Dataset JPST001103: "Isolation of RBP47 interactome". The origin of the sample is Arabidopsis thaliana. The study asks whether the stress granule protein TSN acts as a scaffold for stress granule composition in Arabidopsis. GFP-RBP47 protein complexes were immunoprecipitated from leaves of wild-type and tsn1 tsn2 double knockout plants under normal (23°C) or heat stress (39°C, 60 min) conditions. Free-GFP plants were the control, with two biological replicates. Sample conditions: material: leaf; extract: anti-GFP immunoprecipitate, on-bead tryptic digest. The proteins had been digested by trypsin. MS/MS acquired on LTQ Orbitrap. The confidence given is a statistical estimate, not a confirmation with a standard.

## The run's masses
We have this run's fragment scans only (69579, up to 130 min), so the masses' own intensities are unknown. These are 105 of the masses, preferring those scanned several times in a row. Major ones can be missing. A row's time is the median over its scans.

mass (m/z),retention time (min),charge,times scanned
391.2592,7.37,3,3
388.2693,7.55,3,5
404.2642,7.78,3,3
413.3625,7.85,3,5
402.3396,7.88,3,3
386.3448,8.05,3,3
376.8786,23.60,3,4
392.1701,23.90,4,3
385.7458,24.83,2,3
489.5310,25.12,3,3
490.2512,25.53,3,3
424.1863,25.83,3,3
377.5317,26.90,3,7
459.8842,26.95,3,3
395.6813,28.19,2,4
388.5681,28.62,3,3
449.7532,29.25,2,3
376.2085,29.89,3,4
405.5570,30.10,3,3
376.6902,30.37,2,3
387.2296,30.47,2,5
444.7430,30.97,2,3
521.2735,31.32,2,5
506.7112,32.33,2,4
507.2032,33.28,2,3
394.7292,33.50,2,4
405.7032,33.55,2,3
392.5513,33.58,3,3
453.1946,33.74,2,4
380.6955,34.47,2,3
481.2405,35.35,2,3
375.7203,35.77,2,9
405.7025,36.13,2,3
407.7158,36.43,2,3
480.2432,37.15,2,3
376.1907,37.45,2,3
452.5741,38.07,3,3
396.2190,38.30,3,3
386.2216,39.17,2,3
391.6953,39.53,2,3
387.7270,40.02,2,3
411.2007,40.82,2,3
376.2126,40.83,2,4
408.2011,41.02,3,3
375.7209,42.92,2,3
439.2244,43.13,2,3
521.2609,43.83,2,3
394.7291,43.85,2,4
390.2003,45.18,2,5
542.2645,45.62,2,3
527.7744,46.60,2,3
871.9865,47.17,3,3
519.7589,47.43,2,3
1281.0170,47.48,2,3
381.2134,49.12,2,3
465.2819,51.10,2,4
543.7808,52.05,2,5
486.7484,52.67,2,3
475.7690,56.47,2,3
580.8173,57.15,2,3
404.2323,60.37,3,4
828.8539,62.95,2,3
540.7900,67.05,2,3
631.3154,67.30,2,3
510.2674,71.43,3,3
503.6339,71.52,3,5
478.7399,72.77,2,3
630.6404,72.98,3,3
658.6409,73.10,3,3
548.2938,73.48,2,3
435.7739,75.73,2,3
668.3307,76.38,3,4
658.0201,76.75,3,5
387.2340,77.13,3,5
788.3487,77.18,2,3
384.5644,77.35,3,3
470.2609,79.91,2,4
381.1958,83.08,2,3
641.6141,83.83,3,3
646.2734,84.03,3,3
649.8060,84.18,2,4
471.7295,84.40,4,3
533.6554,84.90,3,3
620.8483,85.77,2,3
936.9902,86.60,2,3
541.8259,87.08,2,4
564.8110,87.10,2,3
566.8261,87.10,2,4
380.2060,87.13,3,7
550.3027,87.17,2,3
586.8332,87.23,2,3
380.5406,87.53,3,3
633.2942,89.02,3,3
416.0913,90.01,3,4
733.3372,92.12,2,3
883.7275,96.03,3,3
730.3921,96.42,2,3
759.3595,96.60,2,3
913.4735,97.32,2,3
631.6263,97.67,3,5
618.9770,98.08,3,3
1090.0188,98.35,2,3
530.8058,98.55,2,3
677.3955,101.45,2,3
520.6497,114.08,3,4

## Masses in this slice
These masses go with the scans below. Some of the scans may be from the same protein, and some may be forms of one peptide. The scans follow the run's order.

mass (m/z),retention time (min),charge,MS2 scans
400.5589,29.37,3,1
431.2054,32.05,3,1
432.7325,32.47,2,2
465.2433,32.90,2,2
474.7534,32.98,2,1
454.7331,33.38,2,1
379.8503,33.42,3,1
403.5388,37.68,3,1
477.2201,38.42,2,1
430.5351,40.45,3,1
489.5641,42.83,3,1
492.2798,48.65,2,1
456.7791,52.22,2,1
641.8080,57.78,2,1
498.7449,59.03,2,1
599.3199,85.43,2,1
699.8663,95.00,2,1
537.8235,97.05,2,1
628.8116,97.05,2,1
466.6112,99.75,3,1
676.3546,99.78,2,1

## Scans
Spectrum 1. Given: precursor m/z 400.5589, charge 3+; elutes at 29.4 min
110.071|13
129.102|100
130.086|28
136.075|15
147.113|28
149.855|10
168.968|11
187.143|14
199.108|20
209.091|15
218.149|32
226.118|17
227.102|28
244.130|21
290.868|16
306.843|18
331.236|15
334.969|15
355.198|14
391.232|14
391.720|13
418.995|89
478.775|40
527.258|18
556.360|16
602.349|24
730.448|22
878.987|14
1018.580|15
Possible sequences:
1. KDPEKGDVIAK | very strong, 99%
Fragment matches:
y1-18: 129.102
y9^2: 478.775
y2: 218.149
b2-17: 227.102
y1-17: 130.086
y1: 147.113
y6: 602.349
y7: 730.448
b2: 244.130
b2-18: 226.118
y3: 331.236
int PEK: 355.198

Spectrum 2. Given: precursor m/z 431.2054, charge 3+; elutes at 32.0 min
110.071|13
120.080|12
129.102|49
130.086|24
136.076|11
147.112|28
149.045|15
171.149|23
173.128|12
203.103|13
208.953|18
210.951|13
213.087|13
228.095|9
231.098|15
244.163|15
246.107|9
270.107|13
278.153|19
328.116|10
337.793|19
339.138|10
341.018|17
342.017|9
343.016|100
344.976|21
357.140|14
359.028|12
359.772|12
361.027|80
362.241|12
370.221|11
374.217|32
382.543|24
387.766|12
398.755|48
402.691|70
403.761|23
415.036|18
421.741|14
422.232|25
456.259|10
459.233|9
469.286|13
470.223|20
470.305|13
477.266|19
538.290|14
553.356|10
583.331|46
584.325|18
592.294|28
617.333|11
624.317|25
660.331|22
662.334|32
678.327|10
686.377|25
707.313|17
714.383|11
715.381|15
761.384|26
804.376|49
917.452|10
Possible sequences:
1. SGTELPDDDSKK | very strong, 99%
Fragment matches:
y7^2: 402.691
y1-18: 129.102
y7: 804.376
y5: 592.294
y1: 147.112
y1-17: 130.086
b5-18: 470.223
y4: 477.266
y6: 707.313
b4-18: 357.140
y3: 362.241
int PDD: 328.116
y8: 917.452
b3-18: 228.095
y8^2: 459.233
b3: 246.107

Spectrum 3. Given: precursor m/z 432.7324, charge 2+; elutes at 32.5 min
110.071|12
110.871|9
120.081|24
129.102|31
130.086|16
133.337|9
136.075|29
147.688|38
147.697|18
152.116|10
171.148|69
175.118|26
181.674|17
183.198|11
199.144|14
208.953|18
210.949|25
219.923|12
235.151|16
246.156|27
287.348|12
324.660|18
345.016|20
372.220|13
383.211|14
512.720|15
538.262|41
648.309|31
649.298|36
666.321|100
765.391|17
Possible sequences:
1. VVQYEAR | very strong, 99%
Fragment matches:
y5: 666.321
a2: 171.148
y4: 538.262
y5-17: 649.298
y5-18: 648.309
Y immonium: 136.075
y2: 246.156
y1: 175.118
y5-18^2: 324.660
y6: 765.391
b2: 199.144

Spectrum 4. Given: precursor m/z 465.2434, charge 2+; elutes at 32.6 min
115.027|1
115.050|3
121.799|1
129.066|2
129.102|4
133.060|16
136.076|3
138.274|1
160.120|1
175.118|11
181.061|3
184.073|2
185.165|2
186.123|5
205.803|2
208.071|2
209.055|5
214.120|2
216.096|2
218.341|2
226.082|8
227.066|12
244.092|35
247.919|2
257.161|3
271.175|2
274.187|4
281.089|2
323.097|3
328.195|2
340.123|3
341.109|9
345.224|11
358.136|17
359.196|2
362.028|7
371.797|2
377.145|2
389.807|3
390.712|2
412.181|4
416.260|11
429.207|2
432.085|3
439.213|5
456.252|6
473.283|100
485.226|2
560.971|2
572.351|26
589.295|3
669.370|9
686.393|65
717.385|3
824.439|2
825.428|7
Possible sequences:
1. ENNNLGLR | strong, 95%
Fragment matches:
y6: 686.393
b2: 244.092
y5: 572.351
b3: 358.136
b2-17: 227.066
y3: 345.224
y1: 175.118
b3-17: 341.109
y6-17: 669.370
b2-18: 226.082
b3-18: 340.123
y3-17: 328.195
y2-17: 271.175
a2: 216.096

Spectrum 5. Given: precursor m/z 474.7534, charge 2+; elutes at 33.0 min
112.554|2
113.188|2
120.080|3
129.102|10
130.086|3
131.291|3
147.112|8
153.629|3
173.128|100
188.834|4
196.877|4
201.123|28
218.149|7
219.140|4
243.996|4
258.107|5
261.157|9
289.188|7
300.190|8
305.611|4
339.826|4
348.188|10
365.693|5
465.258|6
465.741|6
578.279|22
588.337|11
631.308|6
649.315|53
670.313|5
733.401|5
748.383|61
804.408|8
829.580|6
Possible sequences:
1. SLVATENSK | very strong, 99%
Fragment matches:
a2: 173.128
y7: 748.383
y6: 649.315
b2: 201.123
y5: 578.279
y3: 348.188
y1-18: 129.102
b3: 300.190
y1: 147.112
y6-18: 631.308
y7-18^2: 365.693
y1-17: 130.086

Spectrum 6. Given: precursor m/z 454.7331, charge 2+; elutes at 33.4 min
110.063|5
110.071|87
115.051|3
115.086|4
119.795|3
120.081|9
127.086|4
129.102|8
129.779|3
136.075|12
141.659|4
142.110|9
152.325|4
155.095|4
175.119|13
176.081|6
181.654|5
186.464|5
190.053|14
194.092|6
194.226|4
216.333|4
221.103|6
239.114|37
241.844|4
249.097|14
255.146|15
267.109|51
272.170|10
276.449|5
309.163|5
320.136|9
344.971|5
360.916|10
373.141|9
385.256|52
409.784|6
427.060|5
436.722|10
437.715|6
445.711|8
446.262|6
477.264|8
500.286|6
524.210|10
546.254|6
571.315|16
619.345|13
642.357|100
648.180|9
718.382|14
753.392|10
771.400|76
Possible sequences:
1. HEAADLPR | very strong, 99%
Fragment matches:
y6: 642.357
H immonium: 110.071
y7: 771.400
y3: 385.256
b2: 267.109
a2: 239.114
y5: 571.315
y2-17: 255.146
b2-18: 249.097
y1: 175.119
y7-18: 753.392
b5: 524.210
y2: 272.170
b3-18: 320.136
y4: 500.286

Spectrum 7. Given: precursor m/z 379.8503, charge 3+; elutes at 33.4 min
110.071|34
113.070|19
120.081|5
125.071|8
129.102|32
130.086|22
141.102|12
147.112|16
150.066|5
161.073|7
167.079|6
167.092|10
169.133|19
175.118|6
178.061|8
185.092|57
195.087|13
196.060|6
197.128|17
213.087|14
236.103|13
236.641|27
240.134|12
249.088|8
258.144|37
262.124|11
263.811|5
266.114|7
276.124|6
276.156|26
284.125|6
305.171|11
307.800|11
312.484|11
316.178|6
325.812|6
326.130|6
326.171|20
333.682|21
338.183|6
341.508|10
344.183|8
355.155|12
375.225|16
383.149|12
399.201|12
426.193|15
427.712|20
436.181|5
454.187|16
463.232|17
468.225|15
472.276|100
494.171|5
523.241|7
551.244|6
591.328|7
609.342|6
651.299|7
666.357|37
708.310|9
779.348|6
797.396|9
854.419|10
Possible sequences:
1. DPAGMGHPVEK | very strong, 99%
Fragment matches:
y4: 472.276
a2: 185.092
y2-18: 258.144
y6: 666.357
H immonium: 110.071
y1-18: 129.102
y4^2: 236.641
y2: 276.156
y1-17: 130.086
y6^2: 333.682
int PVE: 326.171
y8^2: 427.712
int PV-28: 169.133
int PV: 197.128
y9^2: 463.232
y1: 147.112
y3: 375.225
b2: 213.087
int GH: 195.087
y7^2: 399.201
int GMGH: 383.149
y5^2: 305.171
y8: 854.419
int GH-28: 167.092
y10^3: 341.508
y7: 797.396
b3-18: 266.114
y5-18: 591.328
int MGH: 326.130
b3: 284.125

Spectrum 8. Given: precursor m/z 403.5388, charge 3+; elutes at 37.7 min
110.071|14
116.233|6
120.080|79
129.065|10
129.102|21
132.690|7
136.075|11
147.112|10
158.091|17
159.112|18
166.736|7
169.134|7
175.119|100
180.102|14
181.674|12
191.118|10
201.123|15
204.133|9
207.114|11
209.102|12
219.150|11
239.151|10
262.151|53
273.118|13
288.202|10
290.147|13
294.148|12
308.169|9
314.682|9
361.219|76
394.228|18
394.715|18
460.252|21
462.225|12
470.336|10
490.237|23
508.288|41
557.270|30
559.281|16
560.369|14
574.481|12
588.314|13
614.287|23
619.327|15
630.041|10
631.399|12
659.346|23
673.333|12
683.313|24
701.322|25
Possible sequences:
1. VRDGEGSFVSR | very strong, 99%
Fragment matches:
y1: 175.119
b2-17^2: 120.080
y3: 361.219
y2: 262.151
y4: 508.288
b5: 557.270
b7: 701.322
b7-18: 683.313
b6: 614.287
y1-17: 158.091
b2-17: 239.151

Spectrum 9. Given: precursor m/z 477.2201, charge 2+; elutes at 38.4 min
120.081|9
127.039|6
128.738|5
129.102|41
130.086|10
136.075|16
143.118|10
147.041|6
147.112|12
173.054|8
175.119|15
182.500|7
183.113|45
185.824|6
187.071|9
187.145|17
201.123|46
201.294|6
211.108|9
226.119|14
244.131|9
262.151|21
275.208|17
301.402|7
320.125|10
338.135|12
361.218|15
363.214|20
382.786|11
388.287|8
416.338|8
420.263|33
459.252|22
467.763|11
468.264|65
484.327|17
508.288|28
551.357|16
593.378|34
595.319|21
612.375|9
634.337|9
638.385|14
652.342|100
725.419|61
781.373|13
Relative to scan 8, this peptide measures about 255.17 Da lighter. Recurring here: that scan's y1, y2, y3 and y4.
Possible sequences:
1. DGEGSFVSR | very strong, 99%
Fragment matches:
y6: 652.342
y4: 508.288
y5: 595.319
y2: 262.151
y3: 361.218
y1: 175.119
y7: 781.373
y6-18: 634.337
F immonium: 120.081
b2: 173.054

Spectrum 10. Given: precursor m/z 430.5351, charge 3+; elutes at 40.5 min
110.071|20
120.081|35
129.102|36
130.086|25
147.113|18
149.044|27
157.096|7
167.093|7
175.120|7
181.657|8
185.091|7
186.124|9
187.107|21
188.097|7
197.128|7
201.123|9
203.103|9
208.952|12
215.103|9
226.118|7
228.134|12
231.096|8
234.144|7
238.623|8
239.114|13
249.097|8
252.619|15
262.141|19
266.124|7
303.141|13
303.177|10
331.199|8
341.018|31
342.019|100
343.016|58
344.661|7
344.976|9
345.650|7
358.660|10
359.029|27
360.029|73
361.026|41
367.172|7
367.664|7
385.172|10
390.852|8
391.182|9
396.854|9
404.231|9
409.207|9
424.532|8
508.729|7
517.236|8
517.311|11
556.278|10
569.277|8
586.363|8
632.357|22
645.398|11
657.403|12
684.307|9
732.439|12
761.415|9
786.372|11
Possible sequences:
1. THQHTEFFDK | very strong, 99%
Fragment matches:
y1-18: 129.102
F immonium: 120.081
y1-17: 130.086
H immonium: 110.071
y2: 262.141
y1: 147.113
b4^2: 252.619
b2: 239.114
b5^2: 303.141
y6: 786.372
y4: 556.278
b6-18^2: 358.660
y6-17^2: 385.172
y3: 409.207
y9^3: 396.854
y8-18^2: 517.236
p-18^3: 424.532
b6^2: 367.664
b3: 367.172

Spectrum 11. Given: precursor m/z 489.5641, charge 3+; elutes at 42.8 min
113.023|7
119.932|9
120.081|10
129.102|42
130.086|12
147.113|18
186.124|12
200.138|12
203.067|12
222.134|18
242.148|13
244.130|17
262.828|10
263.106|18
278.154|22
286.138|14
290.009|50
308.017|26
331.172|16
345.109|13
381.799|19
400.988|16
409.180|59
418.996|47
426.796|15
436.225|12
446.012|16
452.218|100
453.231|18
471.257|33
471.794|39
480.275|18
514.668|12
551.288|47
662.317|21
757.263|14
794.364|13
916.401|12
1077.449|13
Possible sequences:
1. GKDGLSDDQVSSMK | very strong, 99%
Fragment matches:
y4: 452.218
y5: 551.288
y1-18: 129.102
b5: 471.257
y2: 278.154
y6-17: 662.317
y1: 147.113
y6-18^2: 331.172
int DGL: 286.138
y7: 794.364
b2: 186.124
b9: 916.401
y1-17: 130.086

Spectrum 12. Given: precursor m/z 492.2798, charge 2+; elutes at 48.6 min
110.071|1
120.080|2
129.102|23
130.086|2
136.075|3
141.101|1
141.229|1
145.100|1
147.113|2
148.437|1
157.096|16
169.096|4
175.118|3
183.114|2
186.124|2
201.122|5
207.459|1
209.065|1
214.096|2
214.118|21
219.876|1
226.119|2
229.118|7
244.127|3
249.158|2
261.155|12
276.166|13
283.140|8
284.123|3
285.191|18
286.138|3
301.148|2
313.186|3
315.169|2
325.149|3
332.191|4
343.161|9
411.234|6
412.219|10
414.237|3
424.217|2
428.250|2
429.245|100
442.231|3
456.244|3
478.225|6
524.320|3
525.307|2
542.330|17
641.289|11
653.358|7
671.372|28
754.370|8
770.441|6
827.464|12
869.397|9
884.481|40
Possible sequences:
1. VGGVEIPANK | very strong, 99%
Fragment matches:
y4: 429.245
y9: 884.481
y6: 671.372
a2: 129.102
b3: 214.118
a4: 285.191
y5: 542.330
b2: 157.096
y2: 261.155
y8: 827.464
y4-17: 412.219
int GGVE: 343.161
int PAN: 283.140
y6-18: 653.358
int VE: 229.118
y4-18: 411.234
y7: 770.441
int VE-28: 201.122
y3: 332.191
int PA: 169.096
y2-17: 244.127
y8^2: 414.237
int GVE: 286.138
b4: 313.186
b5: 442.231
a3: 186.124
y1-17: 130.086
b5-18: 424.217
y1: 147.113
y5-17: 525.307
y3-17: 315.169
int PA-28: 141.101

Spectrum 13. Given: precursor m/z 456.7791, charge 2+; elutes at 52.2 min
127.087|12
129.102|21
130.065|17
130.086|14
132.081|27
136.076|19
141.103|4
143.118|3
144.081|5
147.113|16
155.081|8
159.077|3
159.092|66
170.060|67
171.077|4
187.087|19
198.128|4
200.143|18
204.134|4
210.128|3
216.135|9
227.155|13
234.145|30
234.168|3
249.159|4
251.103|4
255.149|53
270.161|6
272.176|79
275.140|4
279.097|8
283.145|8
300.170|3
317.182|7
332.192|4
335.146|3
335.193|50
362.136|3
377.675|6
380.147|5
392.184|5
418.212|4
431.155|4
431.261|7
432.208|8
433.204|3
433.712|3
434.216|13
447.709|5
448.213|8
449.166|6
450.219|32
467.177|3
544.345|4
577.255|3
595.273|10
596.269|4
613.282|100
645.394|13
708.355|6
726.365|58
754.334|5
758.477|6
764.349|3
Possible sequences:
1. GPITIVQGK | strong, 90%
Fragment matches:
y1-18: 129.102
y1: 147.113
y1-17: 130.086
y6: 645.394
a2: 127.087
y4^2: 216.135
b2: 155.081
y4: 431.261
y7: 758.477
y2: 204.134
y5: 544.345
y3: 332.192
Likely also present: WIYDTSK, charge 2, m/z 456.73; its peaks: y2 234.145, b2 300.170, y3 335.193, y4 450.219, y5 613.282, y6 726.365

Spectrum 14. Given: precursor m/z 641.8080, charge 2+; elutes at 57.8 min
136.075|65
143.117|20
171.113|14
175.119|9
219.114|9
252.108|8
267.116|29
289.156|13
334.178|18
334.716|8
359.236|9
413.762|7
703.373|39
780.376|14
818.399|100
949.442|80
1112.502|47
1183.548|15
Possible sequences:
1. VAYMDTQDIAR | very strong, 99%
Fragment matches:
y7: 818.399
y8: 949.442
Y immonium: 136.075
y9: 1112.502
y6: 703.373
a2: 143.117
b3: 334.178
y10: 1183.548
b2: 171.113
y3: 359.236
y1: 175.119

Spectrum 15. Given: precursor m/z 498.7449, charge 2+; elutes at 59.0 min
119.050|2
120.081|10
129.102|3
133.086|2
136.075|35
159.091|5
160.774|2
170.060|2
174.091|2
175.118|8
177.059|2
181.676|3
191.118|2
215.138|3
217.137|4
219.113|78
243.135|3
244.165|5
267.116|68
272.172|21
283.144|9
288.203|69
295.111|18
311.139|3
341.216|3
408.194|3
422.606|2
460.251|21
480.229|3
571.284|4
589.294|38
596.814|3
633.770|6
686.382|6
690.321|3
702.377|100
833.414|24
Possible sequences:
1. YMIEGDLR | very strong, 99%
Fragment matches:
y6: 702.377
y2: 288.203
a2: 267.116
y5: 589.294
Y immonium: 136.075
y7: 833.414
y4: 460.251
b2: 295.111
y1: 175.118
y5-18: 571.284
int IE-28: 215.138
int IE: 243.135
b3: 408.194

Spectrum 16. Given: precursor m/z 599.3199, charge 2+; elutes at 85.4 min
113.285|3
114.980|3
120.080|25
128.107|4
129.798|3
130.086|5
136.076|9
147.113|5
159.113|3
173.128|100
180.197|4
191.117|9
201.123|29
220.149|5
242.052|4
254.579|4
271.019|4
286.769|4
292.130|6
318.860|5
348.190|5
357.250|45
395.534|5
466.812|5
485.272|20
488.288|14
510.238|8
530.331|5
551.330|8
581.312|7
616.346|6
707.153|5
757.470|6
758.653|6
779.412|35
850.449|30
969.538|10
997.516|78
Possible sequences:
1. TVFAYQMPLK | very strong, 99%
Fragment matches:
a2: 173.128
y8: 997.516
y3: 357.250
y6: 779.412
y7: 850.449
b2: 201.123
F immonium: 120.080
y4: 488.288
Y immonium: 136.076
int FAYQ: 510.238
int YQ: 292.130
y5: 616.346
y1: 147.113
y1-17: 130.086
b3: 348.190

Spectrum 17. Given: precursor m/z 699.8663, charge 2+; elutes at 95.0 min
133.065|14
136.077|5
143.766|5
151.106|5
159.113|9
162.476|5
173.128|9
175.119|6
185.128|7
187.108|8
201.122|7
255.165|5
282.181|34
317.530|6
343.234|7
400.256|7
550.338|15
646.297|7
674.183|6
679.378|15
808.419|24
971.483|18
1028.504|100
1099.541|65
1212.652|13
Possible sequences:
1. VSLAGYEEYIVR | very strong, 99%
Fragment matches:
y8: 1028.504
y9: 1099.541
b3-18: 282.181
y6: 808.419
y7: 971.483
y4: 550.338
y5: 679.378
a2: 159.113
int SL-28: 173.128
b2: 187.108
int LA: 185.128
int SL: 201.122
y1: 175.119
Y immonium: 136.077

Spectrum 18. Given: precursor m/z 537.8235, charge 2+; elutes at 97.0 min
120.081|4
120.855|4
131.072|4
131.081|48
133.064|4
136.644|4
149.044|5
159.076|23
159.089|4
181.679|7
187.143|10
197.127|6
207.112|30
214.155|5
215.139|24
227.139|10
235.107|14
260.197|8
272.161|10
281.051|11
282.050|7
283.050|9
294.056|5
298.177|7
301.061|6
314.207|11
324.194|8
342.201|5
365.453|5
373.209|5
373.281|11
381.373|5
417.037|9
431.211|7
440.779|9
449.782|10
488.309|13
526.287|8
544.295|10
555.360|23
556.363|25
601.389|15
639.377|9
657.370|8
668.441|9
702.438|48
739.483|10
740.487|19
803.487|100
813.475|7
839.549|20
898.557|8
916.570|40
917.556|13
Possible sequences:
1. SALTTLDLLK | very strong, 99%
Fragment matches:
y7: 803.487
a2: 131.081
y6: 702.438
y8: 916.570
int LT: 215.139
b2: 159.076
y5: 601.389
y4: 488.309
y3: 373.281
b3: 272.161
int LT-28: 187.143
y8-18^2: 449.782
y2: 260.197
y8-18: 898.557
int TTLD: 431.211
int LT-18: 197.127
b4: 373.209
int LDL: 342.201

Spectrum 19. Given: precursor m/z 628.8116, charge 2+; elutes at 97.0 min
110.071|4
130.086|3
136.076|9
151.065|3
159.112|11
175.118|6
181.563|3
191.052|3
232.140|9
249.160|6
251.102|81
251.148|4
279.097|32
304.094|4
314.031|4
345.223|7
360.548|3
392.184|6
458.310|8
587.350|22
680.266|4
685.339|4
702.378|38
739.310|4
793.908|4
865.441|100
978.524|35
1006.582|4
Possible sequences:
1. DYIYDELLGR | very strong, 99%
Fragment matches:
y7: 865.441
a2: 251.102
y6: 702.378
y8: 978.524
b2: 279.097
y5: 587.350
Y immonium: 136.076
y2: 232.140
y4: 458.310
y3: 345.223
y1: 175.118
b3: 392.184

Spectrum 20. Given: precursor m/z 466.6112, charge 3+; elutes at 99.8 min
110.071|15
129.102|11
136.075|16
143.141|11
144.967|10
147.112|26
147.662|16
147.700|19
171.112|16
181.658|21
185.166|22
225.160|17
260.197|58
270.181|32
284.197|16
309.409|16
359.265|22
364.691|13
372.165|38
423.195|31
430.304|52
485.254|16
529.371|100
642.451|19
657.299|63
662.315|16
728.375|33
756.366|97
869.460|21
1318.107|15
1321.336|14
Possible sequences:
1. YAHIGDVIVAVIK | very strong, 99%
Fragment matches:
y5: 529.371
b7: 756.366
b6: 657.299
y2: 260.197
y4: 430.304
b3: 372.165
a7: 728.375
int VAV: 270.181
int HIGD: 423.195
y1: 147.112
y3: 359.265
b8: 869.460
y6: 642.451
Y immonium: 136.075
int IG: 171.112
b4: 485.254
int IVA: 284.197
H immonium: 110.071
y1-18: 129.102

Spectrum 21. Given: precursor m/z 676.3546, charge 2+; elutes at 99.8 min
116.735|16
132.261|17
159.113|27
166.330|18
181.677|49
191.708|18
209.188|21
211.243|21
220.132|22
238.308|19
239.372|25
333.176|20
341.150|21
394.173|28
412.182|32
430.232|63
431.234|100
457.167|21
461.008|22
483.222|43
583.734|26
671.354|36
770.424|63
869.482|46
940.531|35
Possible sequences:
1. [Gln->pyro-Glu]-QQTAAVVFFTTR | strong, 90%
Fragment matches:
y6: 770.424
y7: 869.482
b5: 483.222
y5: 671.354
y8: 940.531
b4: 412.182
b4-18: 394.173
b3: 341.150

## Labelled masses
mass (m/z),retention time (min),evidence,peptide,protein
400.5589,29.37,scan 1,KDPEKGDVIAK,AT5g05210/K2A11_8 (Q9FLD3)
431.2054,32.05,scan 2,SGTELPDDDSKK,AT5g05210/K2A11_8 (Q9FLD3)
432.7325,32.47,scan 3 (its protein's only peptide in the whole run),VVQYEAR,NRPB12 (rests on one peptide)
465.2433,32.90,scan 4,ENNNLGLR,SPK1
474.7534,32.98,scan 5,SLVATENSK,OSCA3.1
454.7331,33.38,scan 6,HEAADLPR,APS1 (or a close relative)
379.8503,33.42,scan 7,DPAGMGHPVEK,APS1 (or a close relative)
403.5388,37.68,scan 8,VRDGEGSFVSR,DNA-directed RNA polymerase subunit (Q8H1F8)
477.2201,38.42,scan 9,DGEGSFVSR,DNA-directed RNA polymerase subunit (Q8H1F8)
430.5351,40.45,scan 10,THQHTEFFDK,AT5g05210/K2A11_8 (Q9FLD3)
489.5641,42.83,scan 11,GKDGLSDDQVSSMK,CML13
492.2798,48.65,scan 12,VGGVEIPANK,RPS13
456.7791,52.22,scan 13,GPITIVQGK,Bms1-type G domain-containing protein (A0A178WK84)
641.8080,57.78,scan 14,VAYMDTQDIAR,HCF244
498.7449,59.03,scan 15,YMIEGDLR,RPS13
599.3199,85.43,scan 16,TVFAYQMPLK,Splicing factor-like protein (Q9FIB8)
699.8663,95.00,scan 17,VSLAGYEEYIVR,At3g58610
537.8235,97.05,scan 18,SALTTLDLLK,AT5g05210/K2A11_8 (Q9FLD3)
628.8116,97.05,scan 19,DYIYDELLGR,EIF2B
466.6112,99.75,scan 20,YAHIGDVIVAVIK,rpl14
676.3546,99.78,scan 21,[Gln->pyro-Glu]-QQTAAVVFFTTR,OSCA3.1

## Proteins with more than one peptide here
- Scans 1, 2, 10 and 18: 4 peptides of AT5g05210/K2A11_8 (At5g05210, Q9FLD3). These scans cover residues 24-33, 85-94, 126-137 and 276-286 of its 386 residues.
- Scans 5 and 21: 2 peptides of Hyperosmolality-gated Ca2+ permeable channel 3.1 (OSCA3.1, Q9C8G5). These scans cover residues 227-235 and 307-318 of its 724 residues.
- Scans 6 and 7: 2 peptides of ATP sulfurylase 1, chloroplastic (APS1, Q9LIK9). These scans cover residues 73-80 and 351-361 of its 463 residues. Each could also come from a close relative.
- Scans 8 and 9: 2 peptides of DNA-directed RNA polymerase subunit (At1g75670, Q8H1F8). These scans cover residues 124-134 of its 196 residues.
- Scans 12 and 15: 2 peptides of Small ribosomal subunit protein uS13c (RPS13, P42732). These scans cover residues 50-59 and 108-115 of its 169 residues.